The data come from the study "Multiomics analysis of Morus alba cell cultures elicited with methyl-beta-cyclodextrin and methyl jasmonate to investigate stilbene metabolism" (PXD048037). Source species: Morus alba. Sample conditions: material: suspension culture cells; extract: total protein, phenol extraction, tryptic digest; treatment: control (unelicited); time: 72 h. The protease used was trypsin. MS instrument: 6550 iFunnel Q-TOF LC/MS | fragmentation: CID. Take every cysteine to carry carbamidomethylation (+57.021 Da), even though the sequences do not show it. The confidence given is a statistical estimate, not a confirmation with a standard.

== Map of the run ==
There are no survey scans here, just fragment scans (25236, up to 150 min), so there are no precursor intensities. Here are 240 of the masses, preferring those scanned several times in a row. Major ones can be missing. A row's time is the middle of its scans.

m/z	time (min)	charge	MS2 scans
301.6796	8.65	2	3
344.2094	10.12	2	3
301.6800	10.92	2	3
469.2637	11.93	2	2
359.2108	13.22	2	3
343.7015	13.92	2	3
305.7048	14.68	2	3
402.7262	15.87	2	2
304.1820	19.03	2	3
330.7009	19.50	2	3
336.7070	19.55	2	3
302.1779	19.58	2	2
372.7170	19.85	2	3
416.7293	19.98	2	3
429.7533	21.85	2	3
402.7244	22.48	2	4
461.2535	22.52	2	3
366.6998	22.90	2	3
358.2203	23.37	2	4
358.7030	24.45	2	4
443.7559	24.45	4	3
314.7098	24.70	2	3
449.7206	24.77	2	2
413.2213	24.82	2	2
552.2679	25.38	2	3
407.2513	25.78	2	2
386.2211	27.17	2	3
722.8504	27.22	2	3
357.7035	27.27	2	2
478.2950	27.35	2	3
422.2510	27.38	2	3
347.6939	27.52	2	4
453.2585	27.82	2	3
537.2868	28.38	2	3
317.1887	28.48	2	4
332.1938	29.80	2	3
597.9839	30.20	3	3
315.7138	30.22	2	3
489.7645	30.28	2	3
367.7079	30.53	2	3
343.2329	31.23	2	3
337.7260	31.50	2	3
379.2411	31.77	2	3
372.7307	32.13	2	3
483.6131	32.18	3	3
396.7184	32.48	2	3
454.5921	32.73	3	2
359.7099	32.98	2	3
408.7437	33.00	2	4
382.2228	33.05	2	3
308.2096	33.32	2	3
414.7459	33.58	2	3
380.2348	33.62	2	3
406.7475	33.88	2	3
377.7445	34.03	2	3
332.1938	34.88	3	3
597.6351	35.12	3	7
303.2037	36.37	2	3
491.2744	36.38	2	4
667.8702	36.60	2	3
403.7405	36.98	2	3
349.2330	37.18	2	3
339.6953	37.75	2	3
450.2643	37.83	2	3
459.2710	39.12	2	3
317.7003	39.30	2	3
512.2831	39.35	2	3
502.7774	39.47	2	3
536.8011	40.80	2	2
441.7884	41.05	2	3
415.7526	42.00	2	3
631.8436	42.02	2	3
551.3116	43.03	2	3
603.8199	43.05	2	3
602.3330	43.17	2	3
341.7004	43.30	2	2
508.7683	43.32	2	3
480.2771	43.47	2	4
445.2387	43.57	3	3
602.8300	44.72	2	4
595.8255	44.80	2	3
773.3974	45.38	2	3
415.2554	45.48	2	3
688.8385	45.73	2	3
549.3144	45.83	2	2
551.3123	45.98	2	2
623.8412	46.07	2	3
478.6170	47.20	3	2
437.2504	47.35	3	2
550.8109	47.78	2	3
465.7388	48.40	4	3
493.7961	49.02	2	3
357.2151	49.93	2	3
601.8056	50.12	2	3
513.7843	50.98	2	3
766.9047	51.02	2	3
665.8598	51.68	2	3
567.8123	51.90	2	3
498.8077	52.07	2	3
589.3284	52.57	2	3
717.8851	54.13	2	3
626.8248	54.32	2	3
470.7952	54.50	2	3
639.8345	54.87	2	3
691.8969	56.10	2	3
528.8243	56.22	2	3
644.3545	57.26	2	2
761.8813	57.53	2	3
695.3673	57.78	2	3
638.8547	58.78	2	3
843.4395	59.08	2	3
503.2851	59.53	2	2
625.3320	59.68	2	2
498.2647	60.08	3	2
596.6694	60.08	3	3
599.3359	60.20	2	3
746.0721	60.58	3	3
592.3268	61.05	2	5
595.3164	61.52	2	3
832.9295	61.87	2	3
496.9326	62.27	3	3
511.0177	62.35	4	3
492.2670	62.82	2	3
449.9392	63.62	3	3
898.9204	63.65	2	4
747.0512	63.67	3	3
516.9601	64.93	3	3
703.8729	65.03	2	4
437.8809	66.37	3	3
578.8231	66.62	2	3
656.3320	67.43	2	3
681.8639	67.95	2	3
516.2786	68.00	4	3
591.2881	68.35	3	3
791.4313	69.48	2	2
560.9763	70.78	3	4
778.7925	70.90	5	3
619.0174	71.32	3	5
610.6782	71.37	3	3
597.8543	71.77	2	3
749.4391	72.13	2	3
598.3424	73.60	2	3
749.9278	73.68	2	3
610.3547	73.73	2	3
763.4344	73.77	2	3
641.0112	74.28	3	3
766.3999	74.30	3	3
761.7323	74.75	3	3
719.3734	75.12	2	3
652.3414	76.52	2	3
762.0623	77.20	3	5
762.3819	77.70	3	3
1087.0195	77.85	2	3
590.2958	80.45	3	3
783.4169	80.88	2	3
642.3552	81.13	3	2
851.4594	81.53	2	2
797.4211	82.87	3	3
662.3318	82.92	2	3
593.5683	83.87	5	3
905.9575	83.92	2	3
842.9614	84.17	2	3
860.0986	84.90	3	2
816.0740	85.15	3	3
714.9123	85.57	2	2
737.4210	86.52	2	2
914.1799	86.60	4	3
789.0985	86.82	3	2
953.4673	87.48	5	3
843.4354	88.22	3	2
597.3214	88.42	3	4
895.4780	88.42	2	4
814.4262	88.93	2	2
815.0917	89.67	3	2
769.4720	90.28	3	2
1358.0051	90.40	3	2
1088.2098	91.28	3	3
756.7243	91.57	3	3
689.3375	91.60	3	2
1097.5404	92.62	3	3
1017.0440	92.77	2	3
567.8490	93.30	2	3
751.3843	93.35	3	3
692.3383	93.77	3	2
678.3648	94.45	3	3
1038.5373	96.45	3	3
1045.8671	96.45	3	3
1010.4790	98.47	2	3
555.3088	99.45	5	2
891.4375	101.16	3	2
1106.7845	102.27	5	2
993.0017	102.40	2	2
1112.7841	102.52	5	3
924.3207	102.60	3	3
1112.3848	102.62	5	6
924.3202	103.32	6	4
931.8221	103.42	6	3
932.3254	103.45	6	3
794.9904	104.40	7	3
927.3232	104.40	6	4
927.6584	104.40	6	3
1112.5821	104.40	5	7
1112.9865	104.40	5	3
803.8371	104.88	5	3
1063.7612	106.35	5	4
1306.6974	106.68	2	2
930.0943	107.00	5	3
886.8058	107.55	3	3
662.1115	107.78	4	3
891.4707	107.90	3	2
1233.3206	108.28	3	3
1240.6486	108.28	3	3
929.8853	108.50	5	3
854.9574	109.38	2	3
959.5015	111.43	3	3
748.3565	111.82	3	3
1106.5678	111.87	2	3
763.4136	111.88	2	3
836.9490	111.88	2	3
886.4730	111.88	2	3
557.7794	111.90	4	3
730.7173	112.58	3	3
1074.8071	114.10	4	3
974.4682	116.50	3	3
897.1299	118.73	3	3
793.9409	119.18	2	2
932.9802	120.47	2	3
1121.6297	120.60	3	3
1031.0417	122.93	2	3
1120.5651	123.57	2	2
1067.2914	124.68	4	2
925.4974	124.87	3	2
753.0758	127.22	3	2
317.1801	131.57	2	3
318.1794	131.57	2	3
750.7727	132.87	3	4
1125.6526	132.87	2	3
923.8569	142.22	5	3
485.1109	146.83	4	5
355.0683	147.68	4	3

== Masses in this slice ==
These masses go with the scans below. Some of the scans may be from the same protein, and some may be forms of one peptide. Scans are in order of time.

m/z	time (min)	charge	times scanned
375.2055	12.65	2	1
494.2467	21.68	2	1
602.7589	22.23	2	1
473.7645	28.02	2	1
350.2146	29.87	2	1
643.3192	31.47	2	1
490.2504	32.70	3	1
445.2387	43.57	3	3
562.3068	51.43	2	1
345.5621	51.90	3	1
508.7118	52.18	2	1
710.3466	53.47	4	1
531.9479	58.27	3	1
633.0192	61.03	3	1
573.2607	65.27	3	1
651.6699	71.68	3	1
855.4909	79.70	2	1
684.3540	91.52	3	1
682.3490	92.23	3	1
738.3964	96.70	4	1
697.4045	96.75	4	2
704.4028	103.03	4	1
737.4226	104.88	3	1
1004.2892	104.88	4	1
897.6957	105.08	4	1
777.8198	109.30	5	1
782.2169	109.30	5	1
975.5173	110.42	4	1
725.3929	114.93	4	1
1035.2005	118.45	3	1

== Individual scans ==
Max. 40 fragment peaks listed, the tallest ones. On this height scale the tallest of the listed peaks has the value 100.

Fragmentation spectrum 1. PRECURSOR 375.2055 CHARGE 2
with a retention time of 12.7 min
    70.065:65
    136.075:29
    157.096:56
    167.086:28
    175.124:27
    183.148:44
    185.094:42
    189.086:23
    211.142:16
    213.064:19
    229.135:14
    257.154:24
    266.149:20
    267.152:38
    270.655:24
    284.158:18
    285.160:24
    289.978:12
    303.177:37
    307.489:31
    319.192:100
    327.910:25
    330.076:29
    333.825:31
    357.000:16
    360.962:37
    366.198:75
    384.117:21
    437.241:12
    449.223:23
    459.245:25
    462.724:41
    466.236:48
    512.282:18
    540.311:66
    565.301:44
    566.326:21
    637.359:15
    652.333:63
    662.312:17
Peak labels: 303.177 = y3; 466.236 = y4; 565.301 = y5; 652.333 = y6; 185.094 = b2; 284.158 = b3; 266.149 = b3-H2O; 157.096 = a2; 366.198 = prec-H2O++; 70.065 = imm(P); 136.075 = imm(Y)
Top candidate: PSVYGAR
P(correct): 0.90
Protein: V-type proton ATPase catalytic subunit A (L484_003800, W9S238, Morus notabilis)

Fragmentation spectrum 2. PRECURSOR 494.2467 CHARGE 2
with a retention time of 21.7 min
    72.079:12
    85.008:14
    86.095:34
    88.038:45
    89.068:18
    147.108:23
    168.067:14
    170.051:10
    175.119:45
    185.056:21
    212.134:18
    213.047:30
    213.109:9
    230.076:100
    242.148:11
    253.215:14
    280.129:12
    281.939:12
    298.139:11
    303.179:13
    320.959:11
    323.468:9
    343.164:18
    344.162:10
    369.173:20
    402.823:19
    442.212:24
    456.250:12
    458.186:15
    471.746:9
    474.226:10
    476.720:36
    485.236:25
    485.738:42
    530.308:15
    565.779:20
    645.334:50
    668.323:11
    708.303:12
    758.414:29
Peak labels: 175.119 = y1; 530.308 = y5; 758.414 = y7; 230.076 = b2; 458.186 = b4; 456.250 = y4-NH3; 213.047 = b2-NH3; 485.236 = prec-H2O++; 485.738 = prec-NH3++; 242.148 = int. QI; 86.095 = imm(L/I); 88.038 = imm(D)
Top candidate: NDDIGGQIR
P(correct): 0.60
Alternative assignments: NDIDGGQIR (prob. 0.25)
The peaks leave doubt about the order of one residue pair.
Protein: Uncharacterized protein (L484_006309, W9QIJ0, Morus notabilis), if the peptide is right

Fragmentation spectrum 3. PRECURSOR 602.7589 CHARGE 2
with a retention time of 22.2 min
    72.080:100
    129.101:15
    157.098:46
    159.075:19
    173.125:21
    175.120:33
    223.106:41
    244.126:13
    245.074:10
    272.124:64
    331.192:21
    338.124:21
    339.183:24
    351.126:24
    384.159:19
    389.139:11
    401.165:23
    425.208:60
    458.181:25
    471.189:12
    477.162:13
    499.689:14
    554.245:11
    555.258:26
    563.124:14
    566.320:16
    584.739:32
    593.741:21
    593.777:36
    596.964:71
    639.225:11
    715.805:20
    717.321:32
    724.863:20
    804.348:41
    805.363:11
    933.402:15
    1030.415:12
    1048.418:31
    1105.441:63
Peak labels: 175.120 = y1; 425.208 = y3; 717.321 = y5; 804.348 = y6; 933.402 = y7; 1048.418 = y8; 1105.441 = y9; 157.098 = b2; 272.124 = b3; 401.165 = b4; 1030.415 = b9; 129.101 = a2; 244.126 = a3; 72.080 = imm(V)
Top candidate: VGDESYESYR
P(correct): 0.99
Protein: alanine transaminase (L484_017993, W9RA79, Morus notabilis)

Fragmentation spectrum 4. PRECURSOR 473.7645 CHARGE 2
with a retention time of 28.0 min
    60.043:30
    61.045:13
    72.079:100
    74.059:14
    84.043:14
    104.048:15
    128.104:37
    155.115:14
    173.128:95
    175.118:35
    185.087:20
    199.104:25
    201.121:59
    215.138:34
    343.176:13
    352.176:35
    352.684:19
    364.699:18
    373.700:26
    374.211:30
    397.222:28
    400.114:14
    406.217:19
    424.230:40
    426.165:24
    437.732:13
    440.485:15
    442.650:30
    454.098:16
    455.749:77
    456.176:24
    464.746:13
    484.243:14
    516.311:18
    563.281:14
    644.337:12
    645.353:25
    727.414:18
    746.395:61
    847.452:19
Peak labels: 175.118 = y1; 516.311 = y4; 645.353 = y5; 746.395 = y6; 373.700 = y6++; 847.452 = y7; 424.230 = y7++; 201.121 = b2; 364.699 = y6-H2O++; 173.128 = a2; 72.079 = imm(V); 74.059 = imm(T); 84.043 = imm(E-H2O)
Top candidate: VTTEEVLR
P(correct): 0.98
Protein: Small ribosomal subunit protein bS18c (L484_009617, W9RTR0, Morus notabilis)

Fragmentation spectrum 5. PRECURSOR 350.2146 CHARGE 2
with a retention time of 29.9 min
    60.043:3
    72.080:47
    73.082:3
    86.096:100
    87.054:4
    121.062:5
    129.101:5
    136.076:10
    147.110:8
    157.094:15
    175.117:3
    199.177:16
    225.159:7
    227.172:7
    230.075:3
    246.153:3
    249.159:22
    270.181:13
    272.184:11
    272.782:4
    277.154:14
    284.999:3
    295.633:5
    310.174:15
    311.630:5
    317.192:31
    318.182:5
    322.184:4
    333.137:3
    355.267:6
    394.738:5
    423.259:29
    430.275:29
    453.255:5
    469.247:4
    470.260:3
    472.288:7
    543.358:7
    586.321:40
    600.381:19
Peak labels: no assignments
Top candidate: unidentified

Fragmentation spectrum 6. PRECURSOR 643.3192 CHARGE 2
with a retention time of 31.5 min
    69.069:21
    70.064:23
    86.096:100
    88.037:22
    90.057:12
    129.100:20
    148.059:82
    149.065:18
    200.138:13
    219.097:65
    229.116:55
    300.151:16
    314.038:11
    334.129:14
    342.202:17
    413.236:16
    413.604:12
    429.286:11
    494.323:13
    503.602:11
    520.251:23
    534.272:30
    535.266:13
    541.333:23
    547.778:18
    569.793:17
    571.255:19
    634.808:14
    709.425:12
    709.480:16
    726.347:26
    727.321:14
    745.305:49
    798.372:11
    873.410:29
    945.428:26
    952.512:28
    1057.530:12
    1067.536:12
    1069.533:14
Peak labels: 873.410 = y6; 1057.530 = y8; 229.116 = b2; 342.202 = b3; 413.236 = b4; 520.251 = y8-H2O++; 634.808 = prec-NH3++; 86.096 = imm(L/I)
Top candidate: LDLACDLFYR
P(correct): 0.85
Protein: Pentatricopeptide repeat-containing protein (L484_023813, W9R581, Morus notabilis)

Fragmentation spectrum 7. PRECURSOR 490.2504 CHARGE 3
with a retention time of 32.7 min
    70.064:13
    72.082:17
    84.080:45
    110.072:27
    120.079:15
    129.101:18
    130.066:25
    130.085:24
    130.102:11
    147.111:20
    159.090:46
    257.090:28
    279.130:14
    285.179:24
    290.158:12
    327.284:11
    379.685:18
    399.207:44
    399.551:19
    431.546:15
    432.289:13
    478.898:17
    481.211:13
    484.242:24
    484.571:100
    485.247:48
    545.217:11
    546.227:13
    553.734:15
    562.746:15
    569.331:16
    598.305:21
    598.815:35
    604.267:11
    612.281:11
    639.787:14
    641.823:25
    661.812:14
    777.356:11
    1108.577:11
Peak labels: 147.111 = y1; 432.289 = y4; 569.331 = y5; 285.179 = y5++; 598.305 = y10++; 399.207 = y10+++; 641.823 = y11++; 562.746 = b9++; 612.281 = b10++; 661.812 = b11++; 129.101 = y1-H2O; 130.085 = y1-NH3; 553.734 = b9-H2O++; 484.242 = prec-H2O+++; 484.571 = prec-NH3+++; 72.082 = imm(V); 84.080 = imm(K-NH3); 110.072 = imm(H); 120.079 = imm(F); 159.090 = imm(W)
Top candidate: WSHEFVNHSVVK
P(correct): 0.99
Protein: glutathione transferase (L484_023664, W9RGX0, Morus notabilis)

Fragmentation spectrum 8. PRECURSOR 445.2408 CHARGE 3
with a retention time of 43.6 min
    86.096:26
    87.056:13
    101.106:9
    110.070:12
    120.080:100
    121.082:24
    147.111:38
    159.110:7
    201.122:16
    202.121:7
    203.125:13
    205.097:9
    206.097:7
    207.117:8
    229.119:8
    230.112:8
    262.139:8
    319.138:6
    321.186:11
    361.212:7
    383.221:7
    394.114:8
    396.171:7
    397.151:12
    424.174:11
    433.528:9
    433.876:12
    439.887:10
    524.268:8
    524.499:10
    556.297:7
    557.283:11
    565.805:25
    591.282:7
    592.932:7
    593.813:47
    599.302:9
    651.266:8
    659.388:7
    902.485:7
Peak labels: 147.111 = y1; 262.139 = y2; 361.212 = y3; 524.268 = y4; 902.485 = y7; 593.813 = y10++; 205.097 = b2; 319.138 = b3; 556.297 = y9-H2O++; 86.096 = imm(L/I); 87.056 = imm(N); 101.106 = imm(K); 110.070 = imm(H); 120.080 = imm(F); 121.082 = imm(F) M+1
Top candidate: FGNLQHIYVDK
P(correct): 0.90
Protein: RNA-binding protein 39 (L484_008358, W9S5F8, Morus notabilis)

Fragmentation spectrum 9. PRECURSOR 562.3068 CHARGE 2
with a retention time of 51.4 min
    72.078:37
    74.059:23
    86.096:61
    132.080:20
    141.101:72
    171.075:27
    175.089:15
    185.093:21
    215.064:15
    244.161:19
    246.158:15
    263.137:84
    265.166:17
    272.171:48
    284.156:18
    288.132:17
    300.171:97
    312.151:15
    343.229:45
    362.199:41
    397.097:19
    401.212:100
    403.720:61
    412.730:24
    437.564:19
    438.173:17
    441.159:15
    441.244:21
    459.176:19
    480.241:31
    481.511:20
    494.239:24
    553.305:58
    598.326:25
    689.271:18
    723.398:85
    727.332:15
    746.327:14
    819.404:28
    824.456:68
Peak labels: 244.161 = y2; 343.229 = y3; 723.398 = y7; 362.199 = y7++; 824.456 = y8; 412.730 = y8++; 300.171 = b2; 401.212 = b3; 403.720 = y8-H2O++; 272.171 = a2; 553.305 = prec-H2O++; 288.132 = int. WT; 312.151 = int. PDV; 480.241 = int. PAPDV; 72.078 = imm(V); 74.059 = imm(T); 86.096 = imm(L/I)
Top candidate: IWTPAPDVPK
P(correct): 0.60
Protein: Aminopeptidase N (L484_024255, W9QHB9, Morus notabilis), if the peptide is right

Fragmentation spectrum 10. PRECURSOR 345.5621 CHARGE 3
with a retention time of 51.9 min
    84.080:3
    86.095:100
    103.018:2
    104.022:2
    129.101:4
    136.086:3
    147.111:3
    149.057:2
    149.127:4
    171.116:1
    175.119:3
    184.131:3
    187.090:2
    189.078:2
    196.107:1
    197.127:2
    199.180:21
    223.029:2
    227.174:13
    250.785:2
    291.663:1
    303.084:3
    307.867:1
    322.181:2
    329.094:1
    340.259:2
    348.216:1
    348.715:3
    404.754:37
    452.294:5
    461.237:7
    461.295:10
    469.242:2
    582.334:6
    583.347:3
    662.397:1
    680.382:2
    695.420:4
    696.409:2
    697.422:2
Peak labels: 147.111 = y1; 582.334 = y5; 695.420 = y6; 348.216 = y6++; 404.754 = y7++; 461.295 = y8++; 307.867 = y8+++; 227.174 = b2; 340.259 = b3; 129.101 = y1-H2O; 199.180 = a2; 84.080 = imm(K-NH3); 86.095 = imm(L/I)
Top candidate: ILLLLHANK
P(correct): 0.99
Protein: Signal recognition particle subunit SRP72 (L484_027586, W9S180, Morus notabilis)

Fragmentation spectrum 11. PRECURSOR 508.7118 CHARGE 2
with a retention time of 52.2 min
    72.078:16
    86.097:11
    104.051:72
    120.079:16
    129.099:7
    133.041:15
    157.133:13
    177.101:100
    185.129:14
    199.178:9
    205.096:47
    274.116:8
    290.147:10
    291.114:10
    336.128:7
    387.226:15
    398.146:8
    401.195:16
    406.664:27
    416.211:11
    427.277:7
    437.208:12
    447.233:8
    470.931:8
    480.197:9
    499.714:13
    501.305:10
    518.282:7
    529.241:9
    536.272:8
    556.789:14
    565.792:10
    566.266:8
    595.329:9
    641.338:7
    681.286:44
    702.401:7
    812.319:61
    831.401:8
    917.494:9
Peak labels: 290.147 = y2; 437.208 = y3; 566.266 = y4; 681.286 = y5; 812.319 = y6; 406.664 = y6++; 480.197 = y7++; 205.096 = b2; 398.146 = y6-NH3++; 177.101 = a2; 499.714 = prec-H2O++; 104.051 = imm(M); 120.079 = imm(F)
Top candidate: GFMDEFRD
P(correct): 0.99
Protein: alanine transaminase (L484_017993, W9RA79, Morus notabilis)

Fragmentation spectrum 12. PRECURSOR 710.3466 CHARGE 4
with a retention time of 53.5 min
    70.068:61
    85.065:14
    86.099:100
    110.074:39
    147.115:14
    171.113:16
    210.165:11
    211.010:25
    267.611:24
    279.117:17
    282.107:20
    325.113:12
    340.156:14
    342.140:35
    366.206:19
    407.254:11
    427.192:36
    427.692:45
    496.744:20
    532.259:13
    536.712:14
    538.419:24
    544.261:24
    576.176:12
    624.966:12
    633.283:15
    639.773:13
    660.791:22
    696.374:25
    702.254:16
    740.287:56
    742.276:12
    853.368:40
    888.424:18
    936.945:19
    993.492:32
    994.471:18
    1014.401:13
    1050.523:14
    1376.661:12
Peak labels: 147.115 = y1; 342.140 = y6++; 740.287 = y7; 853.368 = y8; 427.192 = y8++; 532.259 = y10++; 1376.661 = y13; 496.744 = b10++; 888.424 = b17++; 936.945 = b18++; 624.966 = b18+++; 993.492 = b19++; 171.113 = int. IG; 70.068 = imm(P); 110.074 = imm(H)
Top candidate: LPGHTGSVNESVFHPSEPIIGSCSSDK
P(correct): 0.90
Protein: U5 small nuclear ribonucleoprotein 40 kDa protein (L484_000197, W9SFC3, Morus notabilis)

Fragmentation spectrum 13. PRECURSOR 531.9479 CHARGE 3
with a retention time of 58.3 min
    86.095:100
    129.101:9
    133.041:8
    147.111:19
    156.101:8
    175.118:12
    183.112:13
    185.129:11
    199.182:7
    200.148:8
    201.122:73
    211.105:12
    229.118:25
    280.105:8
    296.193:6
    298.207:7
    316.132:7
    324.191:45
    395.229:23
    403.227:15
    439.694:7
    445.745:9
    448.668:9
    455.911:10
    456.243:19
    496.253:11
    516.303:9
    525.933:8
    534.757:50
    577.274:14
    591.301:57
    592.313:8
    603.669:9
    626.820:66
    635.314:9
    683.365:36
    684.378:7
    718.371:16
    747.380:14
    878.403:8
Peak labels: 147.111 = y1; 534.757 = y9++; 591.301 = y10++; 626.820 = y11++; 683.365 = y12++; 455.911 = y12+++; 229.118 = b2; 129.101 = y1-H2O; 445.745 = y8-H2O++; 211.105 = b2-H2O; 324.191 = b3-H2O; 395.229 = b4-H2O; 201.122 = a2; 185.129 = int. LA; 86.095 = imm(L/I)
Top candidate: EVLALCDHPAILDK
P(correct): 0.90
Protein: alanine transaminase (L484_017993, W9RA79, Morus notabilis)

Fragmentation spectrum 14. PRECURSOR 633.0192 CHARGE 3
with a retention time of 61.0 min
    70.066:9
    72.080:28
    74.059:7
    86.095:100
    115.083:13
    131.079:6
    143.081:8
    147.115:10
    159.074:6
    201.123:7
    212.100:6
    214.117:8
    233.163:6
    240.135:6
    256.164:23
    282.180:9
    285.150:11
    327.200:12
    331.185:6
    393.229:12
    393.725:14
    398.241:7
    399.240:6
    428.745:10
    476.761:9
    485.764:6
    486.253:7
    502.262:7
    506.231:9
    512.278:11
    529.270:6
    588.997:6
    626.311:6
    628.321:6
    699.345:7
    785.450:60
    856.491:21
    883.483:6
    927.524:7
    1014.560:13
Peak labels: 147.115 = y1; 74.059 = y1++; 785.450 = y7; 393.229 = y7++; 856.491 = y8; 428.745 = y8++; 927.524 = y9; 1014.560 = y10; 143.081 = b2; 256.164 = b3; 327.200 = b4; 398.241 = b5; 883.483 = b10; 159.074 = int. GT; 201.123 = int. SL; 212.100 = int. PN; 214.117 = int. NV; 240.135 = int. AAP; 70.066 = imm(P); 72.080 = imm(V); 86.095 = imm(L/I)
Top candidate: AAIAAGTDIVSAAPNVSLQK
P(correct): 0.90
Protein: Glutaredoxin-dependent peroxiredoxin (L484_007342, W9QVC2, Morus notabilis)

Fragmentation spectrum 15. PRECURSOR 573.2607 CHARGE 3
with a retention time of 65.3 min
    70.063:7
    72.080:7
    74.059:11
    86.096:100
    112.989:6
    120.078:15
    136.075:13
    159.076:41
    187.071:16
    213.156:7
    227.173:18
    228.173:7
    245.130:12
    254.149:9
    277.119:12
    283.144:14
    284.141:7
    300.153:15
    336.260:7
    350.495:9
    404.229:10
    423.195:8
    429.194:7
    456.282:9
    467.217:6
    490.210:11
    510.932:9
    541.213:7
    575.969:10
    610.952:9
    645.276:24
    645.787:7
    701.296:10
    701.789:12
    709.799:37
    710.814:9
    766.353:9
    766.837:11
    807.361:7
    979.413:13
Peak labels: 74.059 = y1++; 807.361 = y7; 979.413 = y9; 490.210 = y9++; 645.276 = y11++; 709.799 = y12++; 766.353 = y13++; 187.071 = b2; 300.153 = b3; 429.194 = b4; 701.296 = y12-NH3++; 159.076 = a2; 86.096 = imm(L/I); 120.078 = imm(F); 136.075 = imm(Y)
Top candidate: DAIEFYGDFDGGFHK
P(correct): 0.90
Protein: Glutaredoxin-dependent peroxiredoxin (L484_007342, W9QVC2, Morus notabilis)

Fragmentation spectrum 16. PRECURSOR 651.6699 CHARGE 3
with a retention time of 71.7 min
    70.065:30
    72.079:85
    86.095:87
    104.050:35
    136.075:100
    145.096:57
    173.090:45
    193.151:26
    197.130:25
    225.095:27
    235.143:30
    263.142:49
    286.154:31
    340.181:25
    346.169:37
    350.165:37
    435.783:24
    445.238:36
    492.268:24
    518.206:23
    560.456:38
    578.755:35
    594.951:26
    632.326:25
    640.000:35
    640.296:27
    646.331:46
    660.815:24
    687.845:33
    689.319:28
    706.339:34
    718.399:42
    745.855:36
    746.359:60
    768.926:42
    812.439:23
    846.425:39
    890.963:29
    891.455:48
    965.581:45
Peak labels: 812.439 = y7; 660.815 = y12++; 689.319 = y13++; 745.855 = y14++; 263.142 = b2; 350.165 = b3; 445.238 = b4-H2O; 235.143 = a2; 70.065 = imm(P); 72.079 = imm(V); 86.095 = imm(L/I); 136.075 = imm(Y); 746.359 = y14++ M+1
Top candidate: VYSLIGGFCGSPVNFHAK
P(correct): 0.90
Protein: Aminopeptidase N (L484_024255, W9QHB9, Morus notabilis)

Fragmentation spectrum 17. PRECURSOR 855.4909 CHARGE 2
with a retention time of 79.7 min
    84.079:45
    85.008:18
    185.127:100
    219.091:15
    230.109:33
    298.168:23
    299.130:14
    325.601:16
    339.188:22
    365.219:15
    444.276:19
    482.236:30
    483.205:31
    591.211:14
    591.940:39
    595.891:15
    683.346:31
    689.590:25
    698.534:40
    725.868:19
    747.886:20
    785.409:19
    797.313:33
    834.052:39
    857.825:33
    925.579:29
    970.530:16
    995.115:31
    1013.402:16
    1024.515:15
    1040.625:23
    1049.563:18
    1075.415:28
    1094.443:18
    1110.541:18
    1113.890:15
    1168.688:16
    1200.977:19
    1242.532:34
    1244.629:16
Peak labels: no assignments
Top candidate: unidentified

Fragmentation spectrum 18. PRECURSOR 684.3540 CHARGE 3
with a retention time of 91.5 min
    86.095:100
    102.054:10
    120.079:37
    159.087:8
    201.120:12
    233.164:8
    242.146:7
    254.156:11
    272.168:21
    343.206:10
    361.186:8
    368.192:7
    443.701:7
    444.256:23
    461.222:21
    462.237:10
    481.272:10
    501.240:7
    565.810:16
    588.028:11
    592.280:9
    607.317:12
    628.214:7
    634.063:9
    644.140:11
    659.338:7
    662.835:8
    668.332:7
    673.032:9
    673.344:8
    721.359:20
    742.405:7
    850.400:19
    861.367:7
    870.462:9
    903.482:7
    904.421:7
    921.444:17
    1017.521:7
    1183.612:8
Peak labels: no assignments
Top candidate: not identified

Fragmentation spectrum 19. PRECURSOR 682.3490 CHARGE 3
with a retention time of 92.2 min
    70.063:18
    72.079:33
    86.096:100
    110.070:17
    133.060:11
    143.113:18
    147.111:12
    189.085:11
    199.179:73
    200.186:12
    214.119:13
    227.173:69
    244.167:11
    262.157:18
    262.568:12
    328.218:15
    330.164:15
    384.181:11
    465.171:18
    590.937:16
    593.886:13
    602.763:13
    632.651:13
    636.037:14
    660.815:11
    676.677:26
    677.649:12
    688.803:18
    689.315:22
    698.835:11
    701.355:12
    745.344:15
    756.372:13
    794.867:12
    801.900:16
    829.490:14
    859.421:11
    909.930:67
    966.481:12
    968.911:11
Peak labels: 147.111 = y1; 688.803 = y12++; 745.344 = y13++; 801.900 = y14++; 859.421 = y15++; 909.930 = y16++; 966.481 = y17++; 227.173 = b2; 328.218 = b3; 199.179 = a2; 676.677 = prec-NH3+++; 330.164 = int. LTD; 86.096 = imm(L/I); 110.070 = imm(H)
Top candidate: ILTDILGLEDHLGDMDFK
P(correct): 0.90
Protein: polyribonucleotide nucleotidyltransferase (L484_020536, W9S8R4, Morus notabilis)

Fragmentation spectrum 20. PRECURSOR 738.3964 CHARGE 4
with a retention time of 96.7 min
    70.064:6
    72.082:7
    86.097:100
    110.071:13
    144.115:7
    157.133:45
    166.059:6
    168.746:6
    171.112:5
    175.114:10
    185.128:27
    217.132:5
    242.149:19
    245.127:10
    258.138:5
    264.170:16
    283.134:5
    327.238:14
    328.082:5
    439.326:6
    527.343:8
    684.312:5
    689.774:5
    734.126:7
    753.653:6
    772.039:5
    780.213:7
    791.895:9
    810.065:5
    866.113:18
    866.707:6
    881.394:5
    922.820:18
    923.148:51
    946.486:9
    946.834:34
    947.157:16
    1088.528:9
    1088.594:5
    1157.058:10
Peak labels: 527.343 = y4; 264.170 = y4++; 1088.528 = y19++; 1157.058 = y20++; 866.113 = y23+++; 922.820 = y25+++; 946.486 = y26+++; 185.128 = b2; 242.149 = b3; 157.133 = a2; 734.126 = prec-NH3++++; 171.112 = int. GI; 70.064 = imm(P); 72.082 = imm(V); 86.097 = imm(L/I); 110.071 = imm(H); 923.148 = y25+++ M+1
Top candidate: IAGIGLIHPYFWGEDLVGLEAGDPVRR
P(correct): 0.90
Protein: Putative carboxylesterase 2 (L484_003376, W9QXL6, Morus notabilis)

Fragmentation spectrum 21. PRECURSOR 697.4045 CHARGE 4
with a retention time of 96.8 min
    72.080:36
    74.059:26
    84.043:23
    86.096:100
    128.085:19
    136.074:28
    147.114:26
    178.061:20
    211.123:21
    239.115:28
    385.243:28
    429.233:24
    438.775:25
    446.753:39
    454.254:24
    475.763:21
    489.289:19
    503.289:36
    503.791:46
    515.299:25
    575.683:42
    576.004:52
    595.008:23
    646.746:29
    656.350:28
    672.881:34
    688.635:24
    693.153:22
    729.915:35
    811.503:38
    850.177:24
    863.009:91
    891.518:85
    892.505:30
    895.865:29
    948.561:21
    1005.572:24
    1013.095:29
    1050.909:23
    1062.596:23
Peak labels: 147.114 = y1; 74.059 = y1++; 811.503 = y7; 672.881 = y12++; 863.009 = y16++; 575.683 = y16+++; 891.518 = y17++; 850.177 = y24+++; 895.865 = y25+++; 239.115 = b2; 892.505 = b8; 446.753 = b8++; 1005.572 = b9; 503.289 = b9++; 1062.596 = b10; 693.153 = prec-NH3++++; 385.243 = int. ILGT; 429.233 = int. LSVE; 72.080 = imm(V); 86.096 = imm(L/I)
Top candidate: THKPLSVELGPGILGTIFDGIQRPLK
P(correct): 0.90
Protein: V-type proton ATPase catalytic subunit A (L484_003800, W9S238, Morus notabilis)

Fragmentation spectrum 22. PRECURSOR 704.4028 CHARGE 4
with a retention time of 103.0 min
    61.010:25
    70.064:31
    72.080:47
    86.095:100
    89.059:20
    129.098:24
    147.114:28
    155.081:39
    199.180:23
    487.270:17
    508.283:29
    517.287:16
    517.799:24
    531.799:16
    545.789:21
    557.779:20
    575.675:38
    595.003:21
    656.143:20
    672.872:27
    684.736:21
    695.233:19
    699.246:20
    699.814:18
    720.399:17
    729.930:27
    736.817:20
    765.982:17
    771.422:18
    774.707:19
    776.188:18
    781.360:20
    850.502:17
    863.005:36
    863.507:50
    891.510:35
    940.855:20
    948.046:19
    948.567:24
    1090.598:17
Peak labels: no assignments
Top candidate: unknown

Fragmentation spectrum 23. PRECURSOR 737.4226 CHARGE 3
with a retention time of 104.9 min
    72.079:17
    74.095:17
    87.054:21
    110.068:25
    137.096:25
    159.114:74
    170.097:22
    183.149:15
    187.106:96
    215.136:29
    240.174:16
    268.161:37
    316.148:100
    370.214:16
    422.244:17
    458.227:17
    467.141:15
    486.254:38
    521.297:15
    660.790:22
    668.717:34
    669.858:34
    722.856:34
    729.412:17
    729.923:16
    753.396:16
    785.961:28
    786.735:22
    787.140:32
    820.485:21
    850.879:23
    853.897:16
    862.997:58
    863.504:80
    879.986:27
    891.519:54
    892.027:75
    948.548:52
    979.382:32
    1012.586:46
Relative to scan 21, this peptide measures about 576.34 Da lighter. Recurring here: that scan's y16++ and y17++. Shifted by that mass: that scan's b10 to 486.254 (b5 here).
Peak labels: 729.412 = y13++; 785.961 = y14++; 862.997 = y16++; 891.519 = y17++; 1012.586 = y19++; 187.106 = b2; 316.148 = b3; 486.254 = b5; 753.396 = b8; 159.114 = a2; 268.161 = int. LGP; 72.079 = imm(V); 863.504 = y16++ M+1; 892.027 = y17++ M+1
Top candidate: SVELGPGILGTIFDGIQRPLK
P(correct): 0.80
Protein: V-type proton ATPase catalytic subunit A (L484_003800, W9S238, Morus notabilis), if the peptide is right

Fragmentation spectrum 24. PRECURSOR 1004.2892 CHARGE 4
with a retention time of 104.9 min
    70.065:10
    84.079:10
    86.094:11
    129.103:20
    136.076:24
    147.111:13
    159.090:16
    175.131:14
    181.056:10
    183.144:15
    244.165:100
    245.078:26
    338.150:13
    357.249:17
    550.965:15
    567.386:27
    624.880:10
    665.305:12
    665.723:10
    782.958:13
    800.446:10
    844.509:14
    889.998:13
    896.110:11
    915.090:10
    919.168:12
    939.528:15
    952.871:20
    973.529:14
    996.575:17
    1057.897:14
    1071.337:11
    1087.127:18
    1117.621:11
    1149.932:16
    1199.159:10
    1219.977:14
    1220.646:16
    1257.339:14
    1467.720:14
Peak labels: no assignments
Top candidate: not identified

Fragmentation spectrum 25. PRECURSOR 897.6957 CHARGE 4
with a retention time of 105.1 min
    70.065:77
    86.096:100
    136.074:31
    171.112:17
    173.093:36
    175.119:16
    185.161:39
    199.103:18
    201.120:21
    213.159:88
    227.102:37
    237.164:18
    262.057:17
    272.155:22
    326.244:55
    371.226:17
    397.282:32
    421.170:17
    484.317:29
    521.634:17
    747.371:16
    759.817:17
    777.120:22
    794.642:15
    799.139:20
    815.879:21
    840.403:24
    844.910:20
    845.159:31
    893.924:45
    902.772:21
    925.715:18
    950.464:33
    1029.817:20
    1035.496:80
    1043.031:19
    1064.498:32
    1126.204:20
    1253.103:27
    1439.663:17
Peak labels: 175.119 = y1; 815.879 = y13++; 893.924 = y15++; 950.464 = y16++; 902.772 = y24+++; 1439.663 = y26++; 1035.496 = y28+++; 1064.498 = y29+++; 213.159 = b2; 326.244 = b3; 397.282 = b4; 484.317 = b5; 171.112 = int. LG; 173.093 = int. TA; 227.102 = int. PE; 371.226 = int. VLAS; 421.170 = int. ADYA; 70.065 = imm(P); 86.096 = imm(L/I); 136.074 = imm(Y)
Top candidate: LVLASPETASDADYAAILGVIGHEYFHNWTGNR
P(correct): 0.90
Protein: Aminopeptidase N (L484_024255, W9QHB9, Morus notabilis)

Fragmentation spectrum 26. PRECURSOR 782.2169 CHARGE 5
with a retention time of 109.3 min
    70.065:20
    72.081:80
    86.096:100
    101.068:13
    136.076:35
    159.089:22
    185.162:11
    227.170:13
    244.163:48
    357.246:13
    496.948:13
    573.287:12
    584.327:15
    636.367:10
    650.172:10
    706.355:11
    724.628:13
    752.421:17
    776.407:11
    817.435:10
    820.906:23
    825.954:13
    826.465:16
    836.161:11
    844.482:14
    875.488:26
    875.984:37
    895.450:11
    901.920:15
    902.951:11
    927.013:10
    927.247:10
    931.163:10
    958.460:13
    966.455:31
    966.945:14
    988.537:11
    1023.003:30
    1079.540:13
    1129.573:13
Peak labels: 244.163 = y2; 357.246 = y3; 844.482 = y7; 706.355 = y11++; 901.920 = y14++; 966.455 = y15++; 1023.003 = y16++; 1079.540 = y17++; 825.954 = b15++; 875.488 = b16++; 817.435 = b15-NH3++; 70.065 = imm(P); 72.081 = imm(V); 86.096 = imm(L/I); 136.076 = imm(Y); 159.089 = imm(W); 875.984 = b16++ M+1
Top candidate: VPVLVHHDKPLAESQVILEYIDETWENYPILPK, carrying a sodium ion in place of a proton (+21.982 Da) at an undetermined site
P(correct): 0.40
Protein: glutathione transferase (L484_023664, W9RGX0, Morus notabilis), if the peptide is right

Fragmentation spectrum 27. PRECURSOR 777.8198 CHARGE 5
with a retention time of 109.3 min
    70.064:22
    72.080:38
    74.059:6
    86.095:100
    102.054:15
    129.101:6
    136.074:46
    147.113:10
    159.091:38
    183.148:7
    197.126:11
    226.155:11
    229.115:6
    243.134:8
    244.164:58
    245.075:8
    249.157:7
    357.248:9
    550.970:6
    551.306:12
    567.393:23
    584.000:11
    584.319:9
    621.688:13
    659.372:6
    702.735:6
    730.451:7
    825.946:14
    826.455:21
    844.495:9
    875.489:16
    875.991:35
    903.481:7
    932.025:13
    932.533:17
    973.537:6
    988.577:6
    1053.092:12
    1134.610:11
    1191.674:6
Peak labels: 147.113 = y1; 74.059 = y1++; 244.164 = y2; 357.248 = y3; 567.393 = y5; 730.451 = y6; 844.495 = y7; 973.537 = y8; 197.126 = b2; 825.946 = b15++; 550.970 = b15+++; 875.489 = b16++; 584.000 = b16+++; 932.025 = b17++; 621.688 = b17+++; 988.577 = b18++; 659.372 = b18+++; 1053.092 = b19++; 1134.610 = b20++; 129.101 = y1-H2O; 226.155 = y2-H2O; 243.134 = int. LE; 245.075 = int. DE; 70.064 = imm(P); 72.080 = imm(V); 86.095 = imm(L/I); 102.054 = imm(E); 136.074 = imm(Y); 159.091 = imm(W); 826.455 = b15++ M+1; 932.533 = b17++ M+1
Top candidate: VPVLVHHDKPLAESQVILEYIDETWENYPILPK
P(correct): 0.90
Protein: glutathione transferase (L484_023664, W9RGX0, Morus notabilis)

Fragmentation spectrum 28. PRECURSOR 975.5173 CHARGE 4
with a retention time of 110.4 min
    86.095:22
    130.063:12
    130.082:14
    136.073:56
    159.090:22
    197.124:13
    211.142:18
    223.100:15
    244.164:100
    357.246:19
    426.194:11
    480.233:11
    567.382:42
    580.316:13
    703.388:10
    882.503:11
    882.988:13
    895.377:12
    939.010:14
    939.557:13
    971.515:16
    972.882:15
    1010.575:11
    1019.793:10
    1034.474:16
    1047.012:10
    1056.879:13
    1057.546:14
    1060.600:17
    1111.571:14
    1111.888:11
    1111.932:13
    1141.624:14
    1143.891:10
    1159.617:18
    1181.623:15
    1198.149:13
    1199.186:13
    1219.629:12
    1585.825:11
Peak labels: no assignments
Top candidate: unassigned

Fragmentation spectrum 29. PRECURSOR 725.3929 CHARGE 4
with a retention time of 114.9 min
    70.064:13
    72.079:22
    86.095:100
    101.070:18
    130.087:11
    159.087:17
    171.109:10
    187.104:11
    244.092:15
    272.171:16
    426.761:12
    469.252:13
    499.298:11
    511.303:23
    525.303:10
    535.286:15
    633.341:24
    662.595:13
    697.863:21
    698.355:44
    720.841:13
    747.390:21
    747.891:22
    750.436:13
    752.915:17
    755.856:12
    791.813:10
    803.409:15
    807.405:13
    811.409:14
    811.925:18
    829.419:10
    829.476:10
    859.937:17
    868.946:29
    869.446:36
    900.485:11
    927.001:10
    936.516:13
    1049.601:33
Peak labels: 272.171 = y2; 499.298 = y4; 633.341 = y11++; 697.863 = y12++; 747.390 = y13++; 868.946 = y15++; 936.516 = b9; 1049.601 = b10; 525.303 = b10++; 752.915 = b14++; 859.937 = y15-H2O++; 244.092 = int. DQ; 70.064 = imm(P); 72.079 = imm(V); 86.095 = imm(L/I); 101.070 = imm(Q); 747.891 = y13++ M+1; 869.446 = y15++ M+1
Top candidate: SLSVHLIEGIIDQVEGTVHVSWVQPR
P(correct): 0.90
Protein: 26S proteasome non-ATPase regulatory subunit 13 (L484_022796, W9S568, Morus notabilis)

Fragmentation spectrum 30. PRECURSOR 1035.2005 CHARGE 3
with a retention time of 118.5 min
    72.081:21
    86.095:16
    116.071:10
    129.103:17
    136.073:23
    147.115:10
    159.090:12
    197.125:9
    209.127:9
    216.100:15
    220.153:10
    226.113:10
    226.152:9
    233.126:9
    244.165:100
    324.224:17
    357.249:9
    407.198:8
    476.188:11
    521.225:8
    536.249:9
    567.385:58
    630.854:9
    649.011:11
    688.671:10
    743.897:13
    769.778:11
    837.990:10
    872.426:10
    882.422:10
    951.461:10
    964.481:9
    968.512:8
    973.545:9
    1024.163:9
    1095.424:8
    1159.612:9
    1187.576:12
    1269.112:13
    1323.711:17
Compared with scan 27, the neutral mass is about 781.48 Da lighter. The peaks in common include that scan's y1, y2, y3, y5 and y8.
Peak labels: 147.115 = y1; 244.165 = y2; 357.249 = y3; 567.385 = y5; 973.545 = y8; 1159.612 = y9; 968.512 = b9; 1323.711 = b12; 743.897 = b13++; 1187.576 = b20++; 1269.112 = b21++; 129.103 = y1-H2O; 882.422 = y14-NH3++; 951.461 = b9-NH3; 964.481 = b17-NH3++; 216.100 = int. SQ; 521.225 = int. EYID; 72.081 = imm(V); 86.095 = imm(L/I); 136.073 = imm(Y); 159.090 = imm(W)
Top candidate: DKPLAESQVILEYIDETWENYPILPK
P(correct): 0.90
Protein: glutathione transferase (L484_023664, W9RGX0, Morus notabilis)

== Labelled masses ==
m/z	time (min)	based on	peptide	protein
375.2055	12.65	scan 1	PSVYGAR	V-type proton ATPase catalytic subunit A (W9S238)
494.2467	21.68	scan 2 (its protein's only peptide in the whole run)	NDDIGGQIR (uncertain)	Uncharacterized protein (W9QIJ0), if the peptide is right (rests on one peptide)
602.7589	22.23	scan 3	VGDESYESYR	alanine transaminase (W9RA79)
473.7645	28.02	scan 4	VTTEEVLR	Small ribosomal subunit protein bS18c (W9RTR0)
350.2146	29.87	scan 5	no label	-
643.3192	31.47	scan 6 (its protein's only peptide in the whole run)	LDLACDLFYR	Pentatricopeptide repeat-containing protein (W9R581) (rests on one peptide)
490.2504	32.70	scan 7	WSHEFVNHSVVK	glutathione transferase (W9RGX0)
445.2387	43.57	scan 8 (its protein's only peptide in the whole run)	FGNLQHIYVDK	RNA-binding protein 39 (W9S5F8) (rests on one peptide)
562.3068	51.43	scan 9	IWTPAPDVPK (uncertain)	Aminopeptidase N (W9QHB9), if the peptide is right
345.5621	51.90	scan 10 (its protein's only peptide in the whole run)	ILLLLHANK	Signal recognition particle subunit SRP72 (W9S180) (rests on one peptide)
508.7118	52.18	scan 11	GFMDEFRD	alanine transaminase (W9RA79)
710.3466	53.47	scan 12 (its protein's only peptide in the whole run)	LPGHTGSVNESVFHPSEPIIGSCSSDK	U5 small nuclear ribonucleoprotein 40 kDa protein (W9SFC3) (rests on one peptide)
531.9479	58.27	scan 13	EVLALCDHPAILDK	alanine transaminase (W9RA79)
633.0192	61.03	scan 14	AAIAAGTDIVSAAPNVSLQK	Glutaredoxin-dependent peroxiredoxin (W9QVC2)
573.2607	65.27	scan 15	DAIEFYGDFDGGFHK	Glutaredoxin-dependent peroxiredoxin (W9QVC2)
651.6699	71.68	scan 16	VYSLIGGFCGSPVNFHAK	Aminopeptidase N (W9QHB9)
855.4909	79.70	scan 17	no label	-
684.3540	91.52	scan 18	no label	-
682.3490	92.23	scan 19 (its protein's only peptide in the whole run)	ILTDILGLEDHLGDMDFK	polyribonucleotide nucleotidyltransferase (W9S8R4) (rests on one peptide)
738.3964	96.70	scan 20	IAGIGLIHPYFWGEDLVGLEAGDPVRR	Putative carboxylesterase 2 (W9QXL6)
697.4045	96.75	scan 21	THKPLSVELGPGILGTIFDGIQRPLK	V-type proton ATPase catalytic subunit A (W9S238)
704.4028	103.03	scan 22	no label	-
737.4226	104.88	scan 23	SVELGPGILGTIFDGIQRPLK (uncertain)	V-type proton ATPase catalytic subunit A (W9S238), if the peptide is right
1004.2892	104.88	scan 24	no label	-
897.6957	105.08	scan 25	LVLASPETASDADYAAILGVIGHEYFHNWTGNR	Aminopeptidase N (W9QHB9)
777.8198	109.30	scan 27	VPVLVHHDKPLAESQVILEYIDETWENYPILPK	glutathione transferase (W9RGX0)
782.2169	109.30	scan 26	VPVLVHHDKPLAESQVILEYIDETWENYPILPK and a sodium ion in place of a proton (+21.982 Da), position not fixed by the fragments (only a guess)	glutathione transferase (W9RGX0), if the peptide is right
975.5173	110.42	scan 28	no label	-
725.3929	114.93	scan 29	SLSVHLIEGIIDQVEGTVHVSWVQPR	26S proteasome non-ATPase regulatory subunit 13 (W9S568)
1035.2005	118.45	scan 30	DKPLAESQVILEYIDETWENYPILPK	glutathione transferase (W9RGX0)

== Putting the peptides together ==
- Scans 1 and 21: 2 peptides of V-type proton ATPase catalytic subunit A (L484_003800, W9S238, Morus notabilis). These scans cover residues 2-8 and 85-110 of its 623 residues. Scan 23 may belong here too.
- Scans 3, 11 and 13: 3 peptides of alanine transaminase (L484_017993, W9RA79, Morus notabilis). These scans cover residues 124-137, 407-416 and 530-537 of its 537 residues.
- Scans 7, 27 and 30: 3 peptides of glutathione transferase (L484_023664, W9RGX0, Morus notabilis). These scans cover residues 54-86 and 184-195 of its 217 residues. Scan 26 may belong here too.
- Scans 14 and 15: 2 peptides of Glutaredoxin-dependent peroxiredoxin (L484_007342, W9QVC2, Morus notabilis). These scans cover residues 31-50 and 142-156 of its 209 residues.
- Scans 16 and 25: 2 peptides of Aminopeptidase N (L484_024255, W9QHB9, Morus notabilis). These scans cover residues 347-379 and 860-877 of its 948 residues. Scan 9 may belong here too.